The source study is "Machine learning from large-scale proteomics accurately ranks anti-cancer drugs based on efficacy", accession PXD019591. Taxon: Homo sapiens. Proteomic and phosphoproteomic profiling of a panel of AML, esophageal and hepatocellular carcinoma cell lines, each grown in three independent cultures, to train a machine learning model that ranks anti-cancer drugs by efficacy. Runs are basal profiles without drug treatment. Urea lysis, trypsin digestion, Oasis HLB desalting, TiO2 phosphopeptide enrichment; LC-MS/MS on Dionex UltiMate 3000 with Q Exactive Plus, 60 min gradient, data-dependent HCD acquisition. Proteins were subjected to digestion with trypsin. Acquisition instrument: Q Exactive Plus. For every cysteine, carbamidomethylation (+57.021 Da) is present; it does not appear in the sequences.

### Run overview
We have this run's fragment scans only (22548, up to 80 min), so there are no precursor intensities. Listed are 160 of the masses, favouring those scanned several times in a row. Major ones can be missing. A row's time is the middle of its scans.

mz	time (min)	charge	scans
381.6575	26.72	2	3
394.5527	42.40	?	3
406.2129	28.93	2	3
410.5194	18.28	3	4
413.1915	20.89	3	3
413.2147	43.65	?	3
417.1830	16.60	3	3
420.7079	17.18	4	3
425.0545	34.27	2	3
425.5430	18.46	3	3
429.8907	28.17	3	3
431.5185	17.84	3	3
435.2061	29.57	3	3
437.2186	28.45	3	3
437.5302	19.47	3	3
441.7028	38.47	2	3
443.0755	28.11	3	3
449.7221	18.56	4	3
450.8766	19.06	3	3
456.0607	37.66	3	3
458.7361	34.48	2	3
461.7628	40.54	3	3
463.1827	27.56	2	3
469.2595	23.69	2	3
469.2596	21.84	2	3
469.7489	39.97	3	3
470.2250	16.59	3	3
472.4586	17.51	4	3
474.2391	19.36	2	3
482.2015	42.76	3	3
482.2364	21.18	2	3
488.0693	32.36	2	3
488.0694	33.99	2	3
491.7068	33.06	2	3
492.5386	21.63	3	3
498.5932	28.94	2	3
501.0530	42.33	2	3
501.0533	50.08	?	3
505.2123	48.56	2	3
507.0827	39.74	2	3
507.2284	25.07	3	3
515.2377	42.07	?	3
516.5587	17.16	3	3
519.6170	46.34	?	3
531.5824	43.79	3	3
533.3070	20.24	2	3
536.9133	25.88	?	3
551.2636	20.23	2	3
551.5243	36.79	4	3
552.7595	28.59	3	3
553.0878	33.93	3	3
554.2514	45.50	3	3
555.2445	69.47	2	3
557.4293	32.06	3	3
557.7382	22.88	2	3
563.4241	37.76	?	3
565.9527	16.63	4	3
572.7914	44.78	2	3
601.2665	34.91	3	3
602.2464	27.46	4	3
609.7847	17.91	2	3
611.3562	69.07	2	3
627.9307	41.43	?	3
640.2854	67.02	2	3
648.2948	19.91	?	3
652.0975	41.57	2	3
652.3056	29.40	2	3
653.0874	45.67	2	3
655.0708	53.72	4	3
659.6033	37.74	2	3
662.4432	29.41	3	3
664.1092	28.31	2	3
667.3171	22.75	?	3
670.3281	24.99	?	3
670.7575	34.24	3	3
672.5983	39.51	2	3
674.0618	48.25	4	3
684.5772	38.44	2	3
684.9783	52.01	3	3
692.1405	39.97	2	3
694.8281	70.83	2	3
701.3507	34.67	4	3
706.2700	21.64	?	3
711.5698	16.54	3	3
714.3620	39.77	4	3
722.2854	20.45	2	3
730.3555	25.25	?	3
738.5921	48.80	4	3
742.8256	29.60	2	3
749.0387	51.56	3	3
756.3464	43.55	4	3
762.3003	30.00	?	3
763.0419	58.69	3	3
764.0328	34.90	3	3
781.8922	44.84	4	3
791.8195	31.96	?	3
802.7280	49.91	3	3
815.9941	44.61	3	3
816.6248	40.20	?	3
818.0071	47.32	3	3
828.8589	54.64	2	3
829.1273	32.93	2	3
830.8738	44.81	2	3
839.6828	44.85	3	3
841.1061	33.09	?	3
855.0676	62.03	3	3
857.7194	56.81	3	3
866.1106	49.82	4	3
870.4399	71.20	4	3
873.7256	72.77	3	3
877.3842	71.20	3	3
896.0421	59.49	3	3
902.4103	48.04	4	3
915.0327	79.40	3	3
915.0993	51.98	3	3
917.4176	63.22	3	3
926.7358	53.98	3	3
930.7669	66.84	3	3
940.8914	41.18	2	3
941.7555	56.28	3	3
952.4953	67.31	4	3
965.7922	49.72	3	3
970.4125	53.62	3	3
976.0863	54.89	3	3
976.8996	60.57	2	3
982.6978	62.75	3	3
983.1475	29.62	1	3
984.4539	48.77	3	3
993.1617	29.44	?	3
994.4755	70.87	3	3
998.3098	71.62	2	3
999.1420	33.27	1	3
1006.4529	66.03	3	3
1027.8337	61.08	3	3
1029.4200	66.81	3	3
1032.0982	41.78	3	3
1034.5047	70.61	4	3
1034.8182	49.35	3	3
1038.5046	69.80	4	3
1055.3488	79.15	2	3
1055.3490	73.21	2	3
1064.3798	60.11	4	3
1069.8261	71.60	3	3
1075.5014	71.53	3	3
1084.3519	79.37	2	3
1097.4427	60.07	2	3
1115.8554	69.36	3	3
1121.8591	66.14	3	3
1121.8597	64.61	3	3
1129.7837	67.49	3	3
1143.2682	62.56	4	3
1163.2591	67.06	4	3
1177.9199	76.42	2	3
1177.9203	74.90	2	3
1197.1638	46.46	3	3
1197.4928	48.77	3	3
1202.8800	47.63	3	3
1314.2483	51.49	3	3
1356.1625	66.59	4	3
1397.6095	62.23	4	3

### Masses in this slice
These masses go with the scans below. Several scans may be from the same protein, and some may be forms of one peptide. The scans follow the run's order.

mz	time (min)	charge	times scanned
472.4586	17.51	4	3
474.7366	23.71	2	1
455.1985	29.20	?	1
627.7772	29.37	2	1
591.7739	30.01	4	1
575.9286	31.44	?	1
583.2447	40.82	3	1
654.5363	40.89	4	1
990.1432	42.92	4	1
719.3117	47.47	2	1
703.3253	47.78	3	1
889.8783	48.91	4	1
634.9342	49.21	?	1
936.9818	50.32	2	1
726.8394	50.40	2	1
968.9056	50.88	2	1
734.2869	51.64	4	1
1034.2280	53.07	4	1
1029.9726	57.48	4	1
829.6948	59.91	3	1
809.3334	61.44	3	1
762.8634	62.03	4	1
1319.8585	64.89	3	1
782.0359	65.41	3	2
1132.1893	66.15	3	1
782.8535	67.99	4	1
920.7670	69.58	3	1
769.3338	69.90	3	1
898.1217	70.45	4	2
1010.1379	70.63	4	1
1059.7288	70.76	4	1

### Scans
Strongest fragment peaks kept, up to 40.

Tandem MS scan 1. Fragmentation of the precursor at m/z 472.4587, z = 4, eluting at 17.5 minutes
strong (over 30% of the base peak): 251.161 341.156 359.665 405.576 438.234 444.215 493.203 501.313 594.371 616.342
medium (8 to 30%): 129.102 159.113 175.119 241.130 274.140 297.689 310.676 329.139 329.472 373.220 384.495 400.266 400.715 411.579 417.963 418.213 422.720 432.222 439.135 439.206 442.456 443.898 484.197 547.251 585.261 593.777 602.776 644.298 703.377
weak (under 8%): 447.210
Leading candidate: SVSHGS(+79.97)NHTQKPDEQR (doubtful); else SVS(+79.97)HGSNHTQKPDEQR (doubtful); else SVSHGSNHT(+79.97)QKPDEQR (doubtful); else S(+79.97)VSHGSNHTQKPDEQR (doubtful)
Source protein: Protein PRRC2C (PRRC2C, Q9Y520)
Peak assignments, assuming the first:
ion	m/z
y1	175.119
y3	432.222
y4	547.251
y5	644.298
y10(3+)	418.213
b3	274.140
a2	159.113

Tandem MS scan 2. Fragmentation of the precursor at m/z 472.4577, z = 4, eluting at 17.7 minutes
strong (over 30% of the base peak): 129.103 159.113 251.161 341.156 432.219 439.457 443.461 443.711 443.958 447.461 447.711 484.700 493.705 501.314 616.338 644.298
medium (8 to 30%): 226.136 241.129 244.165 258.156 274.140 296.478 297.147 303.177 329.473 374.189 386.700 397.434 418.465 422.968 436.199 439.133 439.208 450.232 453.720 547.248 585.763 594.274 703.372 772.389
Leading candidate: SVSHGS(+79.97)NHTQKPDEQR (doubtful); else SVS(+79.97)HGSNHTQKPDEQR (doubtful); else S(+79.97)VSHGSNHTQKPDEQR (doubtful); else SVSHGSNHT(+79.97)QKPDEQR (doubtful)
Source protein: Protein PRRC2C (PRRC2C, Q9Y520)
Peak assignments, assuming the first:
ion	m/z
y2	303.177
y3	432.219
y4	547.248
y5	644.298
y6	772.389
y6(2+)	386.700
b3	274.140
a2	159.113

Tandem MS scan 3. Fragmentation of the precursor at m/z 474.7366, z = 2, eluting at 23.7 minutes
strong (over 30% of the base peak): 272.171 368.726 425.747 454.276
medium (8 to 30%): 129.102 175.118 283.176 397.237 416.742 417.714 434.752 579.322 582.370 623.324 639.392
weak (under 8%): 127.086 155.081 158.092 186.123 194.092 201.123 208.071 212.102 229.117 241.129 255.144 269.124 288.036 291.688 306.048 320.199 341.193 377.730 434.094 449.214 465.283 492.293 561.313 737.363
Leading candidate: GGPGKLS(+79.97)PR (confident)
Source protein: TP53-binding protein 1 (TP53BP1, Q12888)
Peak assignments:
ion	m/z
y1	175.118
y2	272.171
y6	737.363
y7(2+)	417.714
b3	212.102
b4	269.124
y1-NH3	158.092
y2-NH3	255.144
y3-H3PO4	341.193
y4-H3PO4	454.276
y5-H3PO4	582.370
y5-H3PO4(2+)	291.688
y6-H3PO4	639.392
y6-H3PO4(2+)	320.199
y7-H3PO4(2+)	368.726
y8-H3PO4(2+)	397.237
b3-H2O	194.092
b6-H2O	492.293
b7-H3PO4	579.322
a4	241.129
precursor-H3PO4(2+)	425.747
internal GP-CO	127.086
internal GP	155.081
internal GK	186.123
internal PGK	283.176

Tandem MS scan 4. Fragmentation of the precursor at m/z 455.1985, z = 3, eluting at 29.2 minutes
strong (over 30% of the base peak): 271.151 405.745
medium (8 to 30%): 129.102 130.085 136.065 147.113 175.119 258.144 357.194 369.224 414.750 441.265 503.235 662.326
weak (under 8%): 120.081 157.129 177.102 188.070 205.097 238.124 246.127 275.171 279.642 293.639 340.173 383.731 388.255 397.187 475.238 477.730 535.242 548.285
Leading candidate: RNS(+79.97)YTNCLQK (fairly confident)
Source protein: Ras-responsive element-binding protein 1 (RREB1, Q92766)
Peak assignments:
ion	m/z
y1	147.113
y2	275.171
y3	388.255
y4	548.285
y5	662.326
b2	271.151
y1-H2O	129.102
y1-NH3	130.085
y2-NH3	258.144
b3-H3PO4	340.173
b4-H3PO4	503.235

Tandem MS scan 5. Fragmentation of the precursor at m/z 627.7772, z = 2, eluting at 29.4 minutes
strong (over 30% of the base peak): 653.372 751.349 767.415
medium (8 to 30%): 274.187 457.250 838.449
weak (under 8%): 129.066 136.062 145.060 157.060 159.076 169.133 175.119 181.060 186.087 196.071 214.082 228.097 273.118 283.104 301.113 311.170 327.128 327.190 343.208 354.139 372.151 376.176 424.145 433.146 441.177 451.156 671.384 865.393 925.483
Leading candidate: GSSSANPVNS(+79.97)VR (confident)
Source protein: Kinesin-like protein KIF2C (KIF2C, Q99661)
Peak assignments:
ion	m/z
y1	175.119
y2	274.187
y6	751.349
y6(2+)	376.176
y7	865.393
b2	145.060
y3-H3PO4	343.208
y4-H3PO4	457.250
y6-H3PO4	653.372
y6-H3PO4(2+)	327.190
y7-H3PO4	767.415
y8-H3PO4	838.449
y9-H3PO4	925.483
b3-H2O	214.082
b4-H2O	301.113
b5-H2O	372.151
internal SA	159.076
internal AN	186.087
internal SAN	273.118
internal NPV	311.170

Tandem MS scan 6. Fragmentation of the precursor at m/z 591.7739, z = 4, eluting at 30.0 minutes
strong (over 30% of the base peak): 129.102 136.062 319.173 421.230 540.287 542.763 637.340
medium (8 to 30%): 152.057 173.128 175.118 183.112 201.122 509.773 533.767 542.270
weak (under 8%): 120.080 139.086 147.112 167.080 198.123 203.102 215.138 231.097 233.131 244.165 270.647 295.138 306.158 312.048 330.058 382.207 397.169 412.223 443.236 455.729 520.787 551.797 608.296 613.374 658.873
Leading candidate: VTENGGS(+79.97)PQGIKS(+79.97)PSKPPGPNR (leaning); else VTENGGS(+79.97)PQGIKSPS(+79.97)KPPGPNR (doubtful)
Source protein: Ras-responsive element-binding protein 1 (RREB1, Q92766)
Peak assignments, assuming the first:
ion	m/z
y1	175.118
y4	443.236
y5	540.287
y5(2+)	270.647
y6	637.340
y6(2+)	319.173
b2	201.122
y10-H3PO4(2+)	509.773
y13-H3PO4(2+)	658.873
b2-H2O	183.112
a2	173.128
internal TE-CO	203.102
internal TE	231.097

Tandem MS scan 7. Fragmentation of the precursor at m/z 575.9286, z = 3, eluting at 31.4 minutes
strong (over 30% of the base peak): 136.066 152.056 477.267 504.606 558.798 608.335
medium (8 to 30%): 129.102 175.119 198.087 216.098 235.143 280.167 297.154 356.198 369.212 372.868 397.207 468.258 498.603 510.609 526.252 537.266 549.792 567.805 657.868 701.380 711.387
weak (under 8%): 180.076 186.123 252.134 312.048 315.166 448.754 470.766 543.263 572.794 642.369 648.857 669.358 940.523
Leading candidate: QSVVYGGKS(+79.97)T(+79.97)IRDR (tentative); else QSVVY(+79.97)GGKST(+79.97)IRDR (doubtful); else QSVVY(+79.97)GGKS(+79.97)TIRDR (doubtful)
Source protein: U4/U6 small nuclear ribonucleoprotein Prp31 (PRPF31, Q8WWY3)
Peak assignments, assuming the first:
ion	m/z
y1	175.119
y4(2+)	280.167
b2	216.098
b3	315.166
y5-H3PO4	642.369
y9-H3PO4(2+)	526.252
b2-H2O	198.087
b3-H2O	297.154
b4-NH3	397.207
precursor-H3PO4(3+)	543.263

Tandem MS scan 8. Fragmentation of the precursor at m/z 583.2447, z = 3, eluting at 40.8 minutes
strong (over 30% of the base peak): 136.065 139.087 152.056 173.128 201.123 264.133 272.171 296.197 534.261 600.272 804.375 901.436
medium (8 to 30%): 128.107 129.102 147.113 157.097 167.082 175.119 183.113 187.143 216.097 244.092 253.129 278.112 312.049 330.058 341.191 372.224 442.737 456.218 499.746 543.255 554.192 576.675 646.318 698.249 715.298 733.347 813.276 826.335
Leading candidate: VTLYNTDQDGSDS(+79.97)PR (confident)
Source protein: Forkhead box protein J3 (FOXJ3, Q9UPW0)
Peak assignments:
ion	m/z
y1	175.119
y2	272.171
y4	554.192
y6	698.249
y7	813.276
b2	201.123
y3-H3PO4	341.191
y4-H3PO4	456.218
y5-H3PO4	543.255
y6-H3PO4	600.272
y7-H3PO4	715.298
b2-H2O	183.113
b3-H2O	296.197
a2	173.128

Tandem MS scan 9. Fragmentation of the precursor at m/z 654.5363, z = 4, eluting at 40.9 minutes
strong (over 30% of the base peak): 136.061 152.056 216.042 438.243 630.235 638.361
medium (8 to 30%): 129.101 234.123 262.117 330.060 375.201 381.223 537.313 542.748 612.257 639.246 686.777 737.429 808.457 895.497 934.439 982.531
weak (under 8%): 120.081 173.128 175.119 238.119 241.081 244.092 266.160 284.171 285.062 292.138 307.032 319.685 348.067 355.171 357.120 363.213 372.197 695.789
Leading candidate: QSRPCM(+15.99)EENELY(+79.97)SSAVTVGPHK (leaning); else QSRPCM(+15.99)EENELYS(+79.97)SAVTVGPHK (doubtful)
Source protein: Docking protein 2 (DOK2, O60496)
Peak assignments, assuming the first:
ion	m/z
y2	284.171
y3	381.223
y4	438.243
y5	537.313
y6	638.361
y6(2+)	319.685
y7	737.429
y9	895.497
y10	982.531
b3	372.197
b10(2+)	639.246
b11(2+)	695.789
y1-H2O	129.101
y2-H2O	266.160
y3-H2O	363.213
b3-NH3	355.171
b5-NH3	612.257
b10-H2O(2+)	630.235
b11-H2O(2+)	686.777
internal EN	244.092
internal GPH	292.138
internal LY(+79.97)	357.120
imm Y(ph)	216.042

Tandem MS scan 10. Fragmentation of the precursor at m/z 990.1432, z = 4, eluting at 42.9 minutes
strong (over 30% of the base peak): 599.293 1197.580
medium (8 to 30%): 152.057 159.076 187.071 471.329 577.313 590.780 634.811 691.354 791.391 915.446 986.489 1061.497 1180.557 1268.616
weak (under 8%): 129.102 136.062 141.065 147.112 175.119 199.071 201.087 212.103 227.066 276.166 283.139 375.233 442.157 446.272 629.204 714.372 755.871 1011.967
Leading candidate: GEEDS(+79.97)ENESTHSGNNAVS(+79.97)ENEAELAPNASNHMAVTR (doubtful); else GEEDSENES(+79.97)THSGNNAVS(+79.97)ENEAELAPNASNHMAVTR (doubtful); else GEEDSENESTHS(+79.97)GNNAVS(+79.97)ENEAELAPNASNHMAVTR (doubtful); else GEEDSENEST(+79.97)HSGNNAVS(+79.97)ENEAELAPNASNHMAVTR (doubtful)
Source protein: Ras-responsive element-binding protein 1 (RREB1, Q92766)
Peak assignments, assuming the first:
ion	m/z
y1	175.119
y2	276.166
y3	375.233
y4	446.272
y5	577.313
y6	714.372
y8	915.446
y9	986.489
y11	1197.580
y11(2+)	599.293
y12	1268.616
y12(2+)	634.811
y13(2+)	691.354
y14(2+)	755.871
y15(2+)	791.391
b2	187.071
y11-NH3	1180.557
y11-NH3(2+)	590.780
y19-H3PO4(2+)	1011.967
y20-H3PO4(2+)	1061.497
b6-H3PO4	629.204
a2	159.076
internal EA	201.087
internal PN	212.103
internal APN	283.139

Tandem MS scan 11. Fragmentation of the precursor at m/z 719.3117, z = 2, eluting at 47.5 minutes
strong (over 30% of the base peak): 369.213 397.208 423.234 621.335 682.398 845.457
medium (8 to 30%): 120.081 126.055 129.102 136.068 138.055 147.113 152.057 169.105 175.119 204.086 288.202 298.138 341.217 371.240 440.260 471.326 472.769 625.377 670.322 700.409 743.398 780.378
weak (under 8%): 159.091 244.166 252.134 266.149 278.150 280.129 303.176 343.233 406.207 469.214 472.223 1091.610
Leading candidate: (-17.03)-QSVVY(+79.97)GGKST(+79.97)IR (fairly confident); else (-17.03)-QSVVYGGKS(+79.97)T(+79.97)IR (doubtful)
Source protein: U4/U6 small nuclear ribonucleoprotein Prp31 (PRPF31, Q8WWY3)
Peak assignments, assuming the first:
ion	m/z
y1	175.119
y2	288.202
y3	469.214
b3	298.138
b4	397.208
y3-H3PO4	371.240
y7-H3PO4	700.409
y7-H2O	780.378
y8-H3PO4(2+)	472.223
b3-H2O	280.129
a4	369.213
precursor-H3PO4(2+)	670.322

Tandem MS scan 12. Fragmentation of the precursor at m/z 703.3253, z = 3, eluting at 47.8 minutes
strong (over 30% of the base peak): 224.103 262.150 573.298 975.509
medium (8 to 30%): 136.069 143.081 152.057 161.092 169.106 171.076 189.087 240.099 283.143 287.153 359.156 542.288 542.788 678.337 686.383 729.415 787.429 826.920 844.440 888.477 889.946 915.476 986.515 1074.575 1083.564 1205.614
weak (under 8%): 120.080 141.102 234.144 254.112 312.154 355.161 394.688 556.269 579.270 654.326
Leading candidate: none found

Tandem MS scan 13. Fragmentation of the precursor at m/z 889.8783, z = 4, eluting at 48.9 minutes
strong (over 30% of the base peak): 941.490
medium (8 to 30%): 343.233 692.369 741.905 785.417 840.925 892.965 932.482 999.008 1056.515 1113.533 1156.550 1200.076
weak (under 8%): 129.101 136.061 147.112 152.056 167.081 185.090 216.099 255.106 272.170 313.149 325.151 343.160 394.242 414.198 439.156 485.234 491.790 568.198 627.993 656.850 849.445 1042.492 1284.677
Leading candidate: DS(+79.97)SGQEDETQSSNDDPSQSVASQDAQEIIRPR (doubtful); else DSS(+79.97)GQEDETQSSNDDPSQSVASQDAQEIIRPR (doubtful); else DSSGQEDETQSS(+79.97)NDDPSQSVASQDAQEIIRPR (doubtful); else DSSGQEDETQS(+79.97)SNDDPSQSVASQDAQEIIRPR (doubtful)
Source protein: Mesoderm induction early response protein 1 (MIER1, Q8N108), if the peptide is right
Peak assignments, assuming the first:
ion	m/z
y2	272.170
y8(2+)	491.790
y11(2+)	656.850
y12(2+)	692.369
y13(2+)	741.905
y14(2+)	785.417
y15(2+)	849.445
y16(2+)	892.965
y17(2+)	941.490
y17(3+)	627.993
y18(2+)	999.008
y19(2+)	1056.515
y20(2+)	1113.533
y15-NH3(2+)	840.925
y17-H2O(2+)	932.482
internal PS-H2O	167.081
internal PS	185.090
internal QS	216.099
internal PSQ	313.149

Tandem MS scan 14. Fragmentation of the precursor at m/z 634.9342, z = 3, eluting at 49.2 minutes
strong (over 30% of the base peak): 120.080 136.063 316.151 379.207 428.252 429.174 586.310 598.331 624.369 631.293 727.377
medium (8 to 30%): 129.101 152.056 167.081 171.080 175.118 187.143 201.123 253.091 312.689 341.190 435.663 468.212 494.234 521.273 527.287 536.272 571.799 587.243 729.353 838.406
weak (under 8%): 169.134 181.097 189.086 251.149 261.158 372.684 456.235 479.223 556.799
Leading candidate: ES(+79.97)PGSSEFFQEAVSHGK (leaning); else ESPGS(+79.97)SEFFQEAVSHGK (doubtful); else ESPGSS(+79.97)EFFQEAVSHGK (doubtful)
Source protein: Mesoderm induction early response protein 1 (MIER1, Q8N108)
Peak assignments, assuming the first:
ion	m/z
y3	341.190
y5	527.287
y6	598.331
y7	727.377
y1-H2O	129.101
y8-NH3	838.406
y11-NH3(2+)	631.293
imm F	120.080

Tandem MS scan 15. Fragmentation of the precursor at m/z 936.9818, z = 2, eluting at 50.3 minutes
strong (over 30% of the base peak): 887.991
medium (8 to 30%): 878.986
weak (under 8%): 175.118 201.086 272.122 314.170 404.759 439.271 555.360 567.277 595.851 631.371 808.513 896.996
Leading candidate: EALAEAALES(+79.97)PRPALVR (confident)
Source protein: Na(+)/H(+) exchange regulatory cofactor NHE-RF1 (NHERF1, O14745)
Peak assignments:
ion	m/z
y1	175.118
y5	555.360
y7	808.513
b2	201.086
b3	314.170
y8-H3PO4(2+)	439.271
y11-H3PO4(2+)	595.851
y12-H3PO4(2+)	631.371
b6-H2O	567.277
precursor-H3PO4(2+)	887.991
internal AEA	272.122

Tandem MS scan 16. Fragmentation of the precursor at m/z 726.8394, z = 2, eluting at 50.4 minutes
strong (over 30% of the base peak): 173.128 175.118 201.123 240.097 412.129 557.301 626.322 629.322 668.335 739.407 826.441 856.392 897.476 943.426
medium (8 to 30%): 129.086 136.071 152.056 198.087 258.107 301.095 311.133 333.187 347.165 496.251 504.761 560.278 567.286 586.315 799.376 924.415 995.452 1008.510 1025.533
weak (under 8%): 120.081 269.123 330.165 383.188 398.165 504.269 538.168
Leading candidate: SLEQASLS(+79.97)PLGDR (confident)
Source protein: Interactor protein for cytohesin exchange factors 1 (IPCEF1, Q8WWN9) (or a close relative)
Peak assignments:
ion	m/z
y1	175.118
y3	347.165
y5	557.301
y8	924.415
y9	995.452
b2	201.123
b3	330.165
y6-H3PO4	626.322
y7-H3PO4	739.407
y8-H3PO4	826.441
y9-H3PO4	897.476
y10-H3PO4	1025.533
a2	173.128
internal EQ-H2O	240.097
internal EQ	258.107

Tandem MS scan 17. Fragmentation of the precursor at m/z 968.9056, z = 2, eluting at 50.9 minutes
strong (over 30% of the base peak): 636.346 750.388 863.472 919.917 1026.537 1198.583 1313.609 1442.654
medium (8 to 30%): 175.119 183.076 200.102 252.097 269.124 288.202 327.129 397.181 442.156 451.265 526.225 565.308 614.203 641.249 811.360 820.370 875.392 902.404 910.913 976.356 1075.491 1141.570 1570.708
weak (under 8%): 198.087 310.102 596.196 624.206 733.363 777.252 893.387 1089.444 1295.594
Leading candidate: AQS(+79.97)QEDGDYINANYIR (confident)
Source protein: Tyrosine-protein phosphatase non-receptor type 7 (PTPN7, P35236)
Peak assignments:
ion	m/z
y1	175.119
y2	288.202
y3	451.265
y4	565.308
y5	636.346
y6	750.388
y7	863.472
y8	1026.537
y9	1141.570
y10	1198.583
y11	1313.609
y12	1442.654
y13	1570.708
b2	200.102
b5	624.206
y6-NH3	733.363
y11-H2O	1295.594
y14-H3PO4(2+)	820.370
b2-NH3	183.076
b3-H3PO4	269.124
b4-H3PO4	397.181
b5-H3PO4	526.225
b6-H3PO4	641.249
b9-H3PO4	976.356
b10-H3PO4	1089.444
precursor-H3PO4(2+)	919.917

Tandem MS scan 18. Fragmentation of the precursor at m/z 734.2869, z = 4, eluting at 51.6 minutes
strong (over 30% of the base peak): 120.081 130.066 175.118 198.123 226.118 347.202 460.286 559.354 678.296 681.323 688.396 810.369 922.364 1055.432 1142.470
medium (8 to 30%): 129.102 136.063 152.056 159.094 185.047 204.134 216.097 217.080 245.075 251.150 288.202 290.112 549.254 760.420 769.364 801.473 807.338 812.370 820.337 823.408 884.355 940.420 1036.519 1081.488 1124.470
Leading candidate: LHKTEDGGWEWS(+79.97)DDEFDEESEEGK (tentative); else LHKT(+79.97)EDGGWEWSDDEFDEESEEGK (doubtful)
Source protein: Serine/threonine-protein kinase OSR1 (OXSR1, O95747)
Peak assignments, assuming the first:
ion	m/z
y2	204.134
y5	549.254
y6	678.296
y7	807.338
y8	922.364
b2	251.150
y1-H2O	129.102
imm F	120.081
imm W	159.094

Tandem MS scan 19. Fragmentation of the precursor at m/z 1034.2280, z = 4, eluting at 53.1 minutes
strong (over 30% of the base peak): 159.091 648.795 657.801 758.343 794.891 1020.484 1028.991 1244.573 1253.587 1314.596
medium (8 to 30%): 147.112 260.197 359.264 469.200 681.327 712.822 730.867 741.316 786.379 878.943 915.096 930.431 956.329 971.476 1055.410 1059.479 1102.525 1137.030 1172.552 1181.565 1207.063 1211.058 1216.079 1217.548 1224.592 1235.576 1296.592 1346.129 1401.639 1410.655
Leading candidate: QATADRDPAGLQHVQPAGQDFSASGWQPGTEY(+79.97)DNVVLK (fairly confident)
Source protein: Docking protein 2 (DOK2, O60496)
Peak assignments:
ion	m/z
y1	147.112
y2	260.197
y3	359.264
y7	930.431
y8	1059.479
y10	1217.548
y11	1314.596
y11(2+)	657.801
b7	758.343
b12	1224.592
b13(2+)	681.327
b14(2+)	730.867
b15(2+)	794.891
b17(2+)	878.943
b19(2+)	971.476
b20(2+)	1028.991
b21(2+)	1102.525
b23(2+)	1181.565
b25(2+)	1253.587
b27(2+)	1410.655
y11-H2O	1296.592
y11-H2O(2+)	648.795
y12-H2O(2+)	712.822
b5-H2O	469.200
b7-NH3	741.316
b15-NH3(2+)	786.379
b20-NH3(2+)	1020.484
b22-H2O(2+)	1137.030
b23-H2O(2+)	1172.552
b24-H2O(2+)	1216.079
b25-H2O(2+)	1244.573
b27-H2O(2+)	1401.639
imm W	159.091

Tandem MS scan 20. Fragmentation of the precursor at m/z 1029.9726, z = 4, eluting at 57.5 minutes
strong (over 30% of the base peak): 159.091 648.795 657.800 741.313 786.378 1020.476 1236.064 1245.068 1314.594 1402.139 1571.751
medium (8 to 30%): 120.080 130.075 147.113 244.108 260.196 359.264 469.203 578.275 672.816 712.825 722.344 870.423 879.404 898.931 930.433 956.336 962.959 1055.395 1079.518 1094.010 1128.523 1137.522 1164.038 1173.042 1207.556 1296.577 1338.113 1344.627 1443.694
Relative to scan 19, this peptide measures about 17.02 Da lighter. Recurring here: scan 19's y1, y2, y3, y7, y11 and y11(2+). Shifted by that mass, divided by the ion's charge: scan 19's b7 to 741.313, b12 to 1207.556, b13(2+) to 672.816, b14(2+) to 722.344, b15(2+) to 786.378.
Leading candidate: (-17.03)-QATADRDPAGLQHVQPAGQDFSASGWQPGTEY(+79.97)DNVVLK (confident)
Source protein: Docking protein 2 (DOK2, O60496)
Peak assignments:
ion	m/z
y1	147.113
y2	260.196
y3	359.264
y7	930.433
y11	1314.594
y11(2+)	657.800
b7	741.313
b11	1079.518
b12	1207.556
b13	1344.627
b13(2+)	672.816
b14	1443.694
b14(2+)	722.344
b15	1571.751
b15(2+)	786.378
b17(2+)	870.423
b18(2+)	898.931
b19(2+)	962.959
b20(2+)	1020.476
b21(2+)	1094.010
b22(2+)	1137.522
b23(2+)	1173.042
b25(2+)	1245.068
b26(2+)	1338.113
b27(2+)	1402.139
y11-H2O	1296.577
y11-H2O(2+)	648.795
y12-H2O(2+)	712.825
b22-H2O(2+)	1128.523
b23-H2O(2+)	1164.038
b25-H2O(2+)	1236.064
internal GW	244.108
internal PAGQD	469.203
imm F	120.080
imm W	159.091

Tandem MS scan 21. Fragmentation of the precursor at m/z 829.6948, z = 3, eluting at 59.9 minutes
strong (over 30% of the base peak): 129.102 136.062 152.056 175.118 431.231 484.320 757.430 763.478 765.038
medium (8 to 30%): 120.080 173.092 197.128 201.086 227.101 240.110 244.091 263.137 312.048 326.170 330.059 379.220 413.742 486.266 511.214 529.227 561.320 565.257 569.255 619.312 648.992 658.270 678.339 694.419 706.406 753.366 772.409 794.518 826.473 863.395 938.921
Leading candidate: SGTAETEPVEQDS(+79.97)SQPS(+79.97)LPLVR (doubtful); else SGTAETEPVEQDSS(+79.97)QPS(+79.97)LPLVR (doubtful); else S(+79.97)GTAETEPVEQDSSQPS(+79.97)LPLVR (doubtful)
Source protein: TP53-binding protein 1 (TP53BP1, Q12888), if the peptide is right
Peak assignments, assuming the first:
ion	m/z
y1	175.118
y4	484.320
y7(2+)	431.231
y7-H3PO4	763.478
y8-H2O(2+)	486.266
b6-H2O	529.227
b7-H2O	658.270
internal EPV	326.170
internal PVEQD	569.255

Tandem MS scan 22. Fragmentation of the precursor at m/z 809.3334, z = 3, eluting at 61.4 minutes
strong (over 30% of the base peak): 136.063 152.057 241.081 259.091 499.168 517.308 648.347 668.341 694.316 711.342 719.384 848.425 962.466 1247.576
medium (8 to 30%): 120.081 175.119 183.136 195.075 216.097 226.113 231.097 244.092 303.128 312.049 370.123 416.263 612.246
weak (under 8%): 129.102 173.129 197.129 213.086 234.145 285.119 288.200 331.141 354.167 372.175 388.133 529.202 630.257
Leading candidate: EEEELSSQMSS(+79.97)FNEAMTQIR (tentative); else EEEELSSQMS(+79.97)SFNEAMTQIR (tentative); else EEEELSS(+79.97)QMSSFNEAMTQIR (doubtful); else EEEELS(+79.97)SQMSSFNEAMTQIR (doubtful)
Source protein: Kinesin-like protein KIF2C (KIF2C, Q99661)
Peak assignments, assuming the first:
ion	m/z
y1	175.119
y2	288.200
y3	416.263
y4	517.308
y5	648.347
y6	719.384
y7	848.425
y8	962.466
b2	259.091
b3	388.133
b5	630.257
b2-H2O	241.081
b3-H2O	370.123
b4-H2O	499.168
b5-H2O	612.246
a2	231.097
internal SQ	216.097
internal NE	244.092
internal SSQ-H2O	285.119
internal SSQ	303.128
internal EEL-H2O	354.167
internal EEL	372.175
imm F	120.081

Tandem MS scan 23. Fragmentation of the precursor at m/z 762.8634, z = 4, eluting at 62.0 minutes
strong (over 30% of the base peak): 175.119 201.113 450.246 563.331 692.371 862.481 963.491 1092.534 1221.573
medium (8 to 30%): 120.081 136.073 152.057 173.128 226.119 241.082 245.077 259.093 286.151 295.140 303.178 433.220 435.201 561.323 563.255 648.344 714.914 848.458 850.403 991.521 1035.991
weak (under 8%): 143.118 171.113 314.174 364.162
Leading candidate: S(+79.97)LSSSPQAQPPRPAELSDEEVAELFQR (doubtful); else SLSSS(+79.97)PQAQPPRPAELSDEEVAELFQR (doubtful); else SLS(+79.97)SSPQAQPPRPAELSDEEVAELFQR (doubtful); else SLSS(+79.97)SPQAQPPRPAELSDEEVAELFQR (doubtful)
Source protein: GRIP1-associated protein 1 (GRIPAP1, Q4V328)
Peak assignments, assuming the first:
ion	m/z
y1	175.119
y2	303.178
y3	450.246
y4	563.331
y5	692.371
y7	862.481
y8	991.521
y2-NH3	286.151
y3-NH3	433.220
internal VA-CO	143.118
internal VA	171.113
internal PQ	226.119
internal EE-H2O	241.082
internal DE	245.077
internal EE	259.093
internal AEL	314.174
internal PPRPAE	648.344
imm F	120.081

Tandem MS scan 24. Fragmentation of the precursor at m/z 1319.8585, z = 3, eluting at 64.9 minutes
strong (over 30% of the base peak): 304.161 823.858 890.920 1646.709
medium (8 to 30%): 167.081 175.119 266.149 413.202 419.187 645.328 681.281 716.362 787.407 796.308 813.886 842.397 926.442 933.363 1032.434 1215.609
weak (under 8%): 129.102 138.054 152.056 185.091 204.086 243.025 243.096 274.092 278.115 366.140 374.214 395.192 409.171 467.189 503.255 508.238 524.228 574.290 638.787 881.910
Leading candidate: (+42.01)-AEPSVESSS(+79.97)PGGSATSDDHEFDPSADMLVHDFDDER (doubtful); else (+42.01)-AEPS(+79.97)VESSSPGGSATSDDHEFDPSADMLVHDFDDER (doubtful); else (+42.01)-AEPSVESSSPGGSATS(+79.97)DDHEFDPSADMLVHDFDDER (doubtful); else (+42.01)-AEPSVESSSPGGS(+79.97)ATSDDHEFDPSADMLVHDFDDER (doubtful)
Source protein: Mesoderm induction early response protein 1 (MIER1, Q8N108), if the peptide is right
Peak assignments, assuming the first:
ion	m/z
y1	175.119
y2	304.161
y3	419.187
y5	681.281
y6	796.308
y7	933.363
y7(2+)	467.189
y8	1032.434
y10(2+)	638.787
y14	1646.709
y14(2+)	823.858
b2	243.096
b4-H2O	409.171
b5-H2O	508.238
internal PS-H2O	167.081
internal PS	185.091
internal EPSV	413.202

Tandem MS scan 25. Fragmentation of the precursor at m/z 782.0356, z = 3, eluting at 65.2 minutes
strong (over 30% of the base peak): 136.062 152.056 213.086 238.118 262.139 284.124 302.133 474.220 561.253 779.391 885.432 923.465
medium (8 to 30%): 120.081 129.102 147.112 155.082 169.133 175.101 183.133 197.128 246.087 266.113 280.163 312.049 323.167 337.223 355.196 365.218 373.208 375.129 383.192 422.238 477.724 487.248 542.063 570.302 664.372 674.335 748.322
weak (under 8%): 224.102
Leading candidate: ETAVPGPLGIEDIS(+79.97)PNLSPDDK (fairly confident)
Source protein: TP53-binding protein 1 (TP53BP1, Q12888)
Peak assignments:
ion	m/z
y1	147.112
y2	262.139
y4	474.220
y5	561.253
y6	674.335
y8	885.432
b3	302.133
y1-H2O	129.102
y9-H3PO4(2+)	477.724
y18-H3PO4(2+)	923.465
b2-H2O	213.086
b3-H2O	284.124
b4-H2O	383.192
internal PG	155.082
internal VP-CO	169.133
internal VP	197.128
internal PGPL	365.218
internal PGPLG	422.238

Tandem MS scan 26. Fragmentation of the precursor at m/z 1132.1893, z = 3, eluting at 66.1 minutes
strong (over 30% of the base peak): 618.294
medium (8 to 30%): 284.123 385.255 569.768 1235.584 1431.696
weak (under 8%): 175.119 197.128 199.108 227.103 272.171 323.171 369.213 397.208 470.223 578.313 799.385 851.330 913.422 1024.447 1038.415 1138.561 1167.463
Leading candidate: LTDPKEDPIY(+79.97)DEPEGLAPVPPQGLY(+79.97)DLPR (leaning); else LT(+79.97)DPKEDPIYDEPEGLAPVPPQGLY(+79.97)DLPR (doubtful)
Source protein: Docking protein 1 (DOK1, Q99704)
Peak assignments, assuming the first:
ion	m/z
y1	175.119
y2	272.171
y3	385.255
y7	913.422
y9(2+)	569.768
y10	1235.584
y10(2+)	618.294
y12	1431.696
b7	799.385
y8-NH3	1024.447
b2-H2O	197.128
internal EP-CO	199.108
internal EP	227.103
internal PEG	284.123
internal PPQ	323.171
internal PEGL	397.208
internal DPKE	470.223

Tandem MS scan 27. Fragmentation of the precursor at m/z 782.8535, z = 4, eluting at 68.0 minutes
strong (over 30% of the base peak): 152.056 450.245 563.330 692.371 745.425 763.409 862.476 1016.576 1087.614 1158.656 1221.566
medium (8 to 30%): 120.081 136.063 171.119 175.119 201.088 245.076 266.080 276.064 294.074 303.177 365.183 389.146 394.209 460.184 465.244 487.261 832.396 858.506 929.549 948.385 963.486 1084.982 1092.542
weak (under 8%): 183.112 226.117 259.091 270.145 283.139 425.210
Leading candidate: S(+79.97)LSSS(+79.97)PQAQPPRPAELSDEEVAELFQR (tentative); else S(+79.97)LSS(+79.97)SPQAQPPRPAELSDEEVAELFQR (doubtful); else SLS(+79.97)SS(+79.97)PQAQPPRPAELSDEEVAELFQR (doubtful); else SLSS(+79.97)S(+79.97)PQAQPPRPAELSDEEVAELFQR (doubtful)
Source protein: GRIP1-associated protein 1 (GRIPAP1, Q4V328), if the peptide is right
Peak assignments, assuming the first:
ion	m/z
y1	175.119
y2	303.177
y3	450.245
y4	563.330
y5	692.371
y6	763.409
y7	862.476
y8-H2O(2+)	487.261
b2-H3PO4	183.112
b3-H3PO4	270.145
b9-H3PO4	948.385
b20-H3PO4(2+)	1084.982
internal AE	201.088
internal PQ	226.117
internal DE	245.076
internal EE	259.091
internal AQPP	394.209
internal PQAQ	425.210
imm F	120.081

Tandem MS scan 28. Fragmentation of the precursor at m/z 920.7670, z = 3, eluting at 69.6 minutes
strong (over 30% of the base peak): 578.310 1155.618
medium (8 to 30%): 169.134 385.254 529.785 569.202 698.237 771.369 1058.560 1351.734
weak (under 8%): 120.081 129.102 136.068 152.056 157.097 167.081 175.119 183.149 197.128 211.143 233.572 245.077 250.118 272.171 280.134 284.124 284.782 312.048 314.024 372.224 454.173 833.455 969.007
Leading candidate: EDPIY(+79.97)DEPEGLAPVPPQGLYDLPR (fairly confident)
Source protein: Docking protein 1 (DOK1, Q99704)
Peak assignments:
ion	m/z
y1	175.119
y2	272.171
y3	385.254
y7	833.455
y9	1058.560
y9(2+)	529.785
y10	1155.618
y10(2+)	578.310
y12	1351.734
b2	245.077
b5	698.237
internal PV-CO	169.134
internal PI-CO	183.149
internal PV	197.128
internal PI	211.143
internal PEG	284.124
internal PIY(+79.97)	454.173
internal DPIY(+79.97)	569.202

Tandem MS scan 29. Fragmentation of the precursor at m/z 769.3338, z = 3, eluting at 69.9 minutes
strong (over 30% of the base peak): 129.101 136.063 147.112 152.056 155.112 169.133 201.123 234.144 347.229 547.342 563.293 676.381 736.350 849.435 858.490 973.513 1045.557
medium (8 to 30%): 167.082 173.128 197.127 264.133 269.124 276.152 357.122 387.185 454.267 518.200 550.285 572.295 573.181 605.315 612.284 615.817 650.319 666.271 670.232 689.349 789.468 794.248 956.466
Leading candidate: (-17.03)-QMNM(+15.99)S(+79.97)PPPGNAGPVIMSIEEK (fairly confident); else (-17.03)-QM(+15.99)NMS(+79.97)PPPGNAGPVIMSIEEK (doubtful)
Source protein: Polyadenylate-binding protein 2 (PABPN1, Q86U42) (or a close relative)
Peak assignments, assuming the first:
ion	m/z
y1	147.112
y2	276.152
y5	605.315
y6	736.350
y7	849.435
y9	1045.557
b3	357.122
y1-H2O	129.101
y3-H2O	387.185
b5-H3PO4	573.181
b6-H3PO4	670.232
internal PGN	269.124

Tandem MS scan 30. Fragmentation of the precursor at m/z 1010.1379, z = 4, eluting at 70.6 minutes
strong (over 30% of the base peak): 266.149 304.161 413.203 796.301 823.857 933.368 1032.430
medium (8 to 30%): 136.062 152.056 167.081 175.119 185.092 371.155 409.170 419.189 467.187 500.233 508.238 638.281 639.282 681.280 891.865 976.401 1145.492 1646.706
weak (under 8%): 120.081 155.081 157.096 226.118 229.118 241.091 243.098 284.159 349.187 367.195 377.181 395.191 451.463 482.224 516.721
Leading candidate: (+42.01)-AEPS(+79.97)VESSS(+79.97)PGGSATSDDHEFDPSADMLVHDFDDER (doubtful); else (+42.01)-AEPSVESSS(+79.97)PGGSATS(+79.97)DDHEFDPSADMLVHDFDDER (doubtful); else (+42.01)-AEPSVESSS(+79.97)PGGS(+79.97)ATSDDHEFDPSADMLVHDFDDER (doubtful); else (+42.01)-AEPSVESS(+79.97)S(+79.97)PGGSATSDDHEFDPSADMLVHDFDDER (doubtful)
Source protein: Mesoderm induction early response protein 1 (MIER1, Q8N108), if the peptide is right
Peak assignments, assuming the first:
ion	m/z
y1	175.119
y2	304.161
y3	419.189
y5	681.280
y7	933.368
y7(2+)	467.187
y8	1032.430
y8(2+)	516.721
y14	1646.706
y14(2+)	823.857
b2	243.098
b4-H3PO4	409.170
b5-H3PO4	508.238
internal PG	155.081
internal PS-CO	157.096
internal PS-H2O	167.081
internal PS	185.092
internal VE	229.118
internal DPSA	371.155
imm F	120.081

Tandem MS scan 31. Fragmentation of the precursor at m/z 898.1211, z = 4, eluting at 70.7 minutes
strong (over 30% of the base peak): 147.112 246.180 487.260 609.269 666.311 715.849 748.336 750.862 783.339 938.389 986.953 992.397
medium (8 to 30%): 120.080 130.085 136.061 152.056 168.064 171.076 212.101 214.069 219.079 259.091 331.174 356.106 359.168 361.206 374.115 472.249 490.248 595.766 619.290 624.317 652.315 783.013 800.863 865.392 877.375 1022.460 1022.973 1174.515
Leading candidate: no peptide assigned

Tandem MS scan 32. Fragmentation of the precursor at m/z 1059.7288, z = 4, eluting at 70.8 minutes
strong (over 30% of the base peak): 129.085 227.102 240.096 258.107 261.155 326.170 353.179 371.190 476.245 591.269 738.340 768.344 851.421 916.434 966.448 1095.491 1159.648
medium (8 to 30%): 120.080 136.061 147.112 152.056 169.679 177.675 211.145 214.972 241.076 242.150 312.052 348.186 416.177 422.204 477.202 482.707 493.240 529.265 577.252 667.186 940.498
Leading candidate: EQLSAQELMESGLQIQKS(+79.97)PEPEVLS(+79.97)TQEDLFDQSNK (tentative); else EQLSAQELMES(+79.97)GLQIQKSPEPEVLS(+79.97)TQEDLFDQSNK (doubtful); else EQLSAQELMESGLQIQKS(+79.97)PEPEVLST(+79.97)QEDLFDQSNK (doubtful); else EQLSAQELMES(+79.97)GLQIQKS(+79.97)PEPEVLSTQEDLFDQSNK (doubtful)
Source protein: TP53-binding protein 1 (TP53BP1, Q12888)
Peak assignments, assuming the first:
ion	m/z
y1	147.112
y2	261.155
y3	348.186
y4	476.245
y5	591.269
y6	738.340
y7	851.421
y8	966.448
y9	1095.491
b2	258.107
b3	371.190
y16-H3PO4(2+)	916.434
b2-H2O	240.096
b3-H2O	353.179
b7-H2O	768.344
internal PE	227.102
internal QL	242.150
internal PEV	326.170
internal SAQE	416.177
imm F	120.080

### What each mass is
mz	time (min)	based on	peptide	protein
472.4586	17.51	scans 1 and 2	SVSHGS(+79.97)NHTQKPDEQR (site uncertain)	PRRC2C
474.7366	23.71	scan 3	GGPGKLS(+79.97)PR	TP53BP1
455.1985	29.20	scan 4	RNS(+79.97)YTNCLQK	RREB1
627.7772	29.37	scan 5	GSSSANPVNS(+79.97)VR	KIF2C
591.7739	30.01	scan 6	VTENGGS(+79.97)PQGIKS(+79.97)PSKPPGPNR (site uncertain)	RREB1
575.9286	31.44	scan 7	QSVVYGGKS(+79.97)T(+79.97)IRDR (site uncertain)	PRPF31
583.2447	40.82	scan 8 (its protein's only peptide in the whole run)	VTLYNTDQDGSDS(+79.97)PR	FOXJ3 (rests on one peptide)
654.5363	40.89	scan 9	QSRPCM(+15.99)EENELY(+79.97)SSAVTVGPHK (site uncertain)	DOK2
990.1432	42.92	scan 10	GEEDS(+79.97)ENESTHSGNNAVS(+79.97)ENEAELAPNASNHMAVTR (site uncertain)	RREB1
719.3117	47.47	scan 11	(-17.03)-QSVVY(+79.97)GGKST(+79.97)IR (site uncertain)	PRPF31
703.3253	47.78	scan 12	not assigned	-
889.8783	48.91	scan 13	DS(+79.97)SGQEDETQSSNDDPSQSVASQDAQEIIRPR (only a guess)	MIER1, if the peptide is right
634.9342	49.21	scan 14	ES(+79.97)PGSSEFFQEAVSHGK (site uncertain)	MIER1
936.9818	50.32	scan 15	EALAEAALES(+79.97)PRPALVR	NHERF1
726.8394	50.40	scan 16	SLEQASLS(+79.97)PLGDR	IPCEF1 (or a close relative)
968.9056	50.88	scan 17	AQS(+79.97)QEDGDYINANYIR	PTPN7
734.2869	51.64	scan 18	LHKTEDGGWEWS(+79.97)DDEFDEESEEGK (site uncertain)	OXSR1
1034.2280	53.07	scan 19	QATADRDPAGLQHVQPAGQDFSASGWQPGTEY(+79.97)DNVVLK	DOK2
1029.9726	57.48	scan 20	(-17.03)-QATADRDPAGLQHVQPAGQDFSASGWQPGTEY(+79.97)DNVVLK	DOK2
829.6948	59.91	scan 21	SGTAETEPVEQDS(+79.97)SQPS(+79.97)LPLVR (only a guess)	TP53BP1, if the peptide is right
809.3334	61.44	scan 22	EEEELSSQMSS(+79.97)FNEAMTQIR (site uncertain)	KIF2C
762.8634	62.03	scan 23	S(+79.97)LSSSPQAQPPRPAELSDEEVAELFQR (site uncertain)	GRIPAP1
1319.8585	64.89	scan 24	(+42.01)-AEPSVESSS(+79.97)PGGSATSDDHEFDPSADMLVHDFDDER (only a guess)	MIER1, if the peptide is right
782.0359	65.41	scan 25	ETAVPGPLGIEDIS(+79.97)PNLSPDDK	TP53BP1
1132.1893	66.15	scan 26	LTDPKEDPIY(+79.97)DEPEGLAPVPPQGLY(+79.97)DLPR (site uncertain)	DOK1
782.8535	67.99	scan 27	S(+79.97)LSSS(+79.97)PQAQPPRPAELSDEEVAELFQR (uncertain)	GRIPAP1, if the peptide is right
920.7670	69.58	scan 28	EDPIY(+79.97)DEPEGLAPVPPQGLYDLPR	DOK1
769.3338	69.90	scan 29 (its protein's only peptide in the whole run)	(-17.03)-QMNM(+15.99)S(+79.97)PPPGNAGPVIMSIEEK (site uncertain)	PABPN1 (or a close relative) (rests on one peptide)
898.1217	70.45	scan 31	not assigned	-
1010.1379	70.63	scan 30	(+42.01)-AEPS(+79.97)VESSS(+79.97)PGGSATSDDHEFDPSADMLVHDFDDER (only a guess)	MIER1, if the peptide is right
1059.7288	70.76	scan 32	EQLSAQELMESGLQIQKS(+79.97)PEPEVLS(+79.97)TQEDLFDQSNK (site uncertain)	TP53BP1

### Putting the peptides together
- Scans 3, 25 and 32: 3 peptides of TP53-binding protein 1 (TP53BP1, Q12888). These scans cover residues 277-312, 1356-1364 and 1413-1434 of its 1972 residues. Scan 21 may belong here too.
- Scans 4, 6 and 10: 3 peptides of Ras-responsive element-binding protein 1 (RREB1, Q92766). These scans cover residues 30-51, 1236-1245 and 1581-1616 of its 1687 residues.
- Scans 5 and 22: 2 peptides of Kinesin-like protein KIF2C (KIF2C, Q99661). These scans cover residues 178-189 and 623-642 of its 725 residues.
- Scans 7 and 11: 2 peptides of U4/U6 small nuclear ribonucleoprotein Prp31 (PRPF31, Q8WWY3). These scans cover residues 431-444 of its 499 residues.
- Scans 9, 19 and 20: 2 peptides of Docking protein 2 (DOK2, O60496). These scans cover residues 128-149 and 371-408 of its 412 residues.
- Scans 26 and 28: 2 peptides of Docking protein 1 (DOK1, Q99704). These scans cover residues 353-381 of its 481 residues.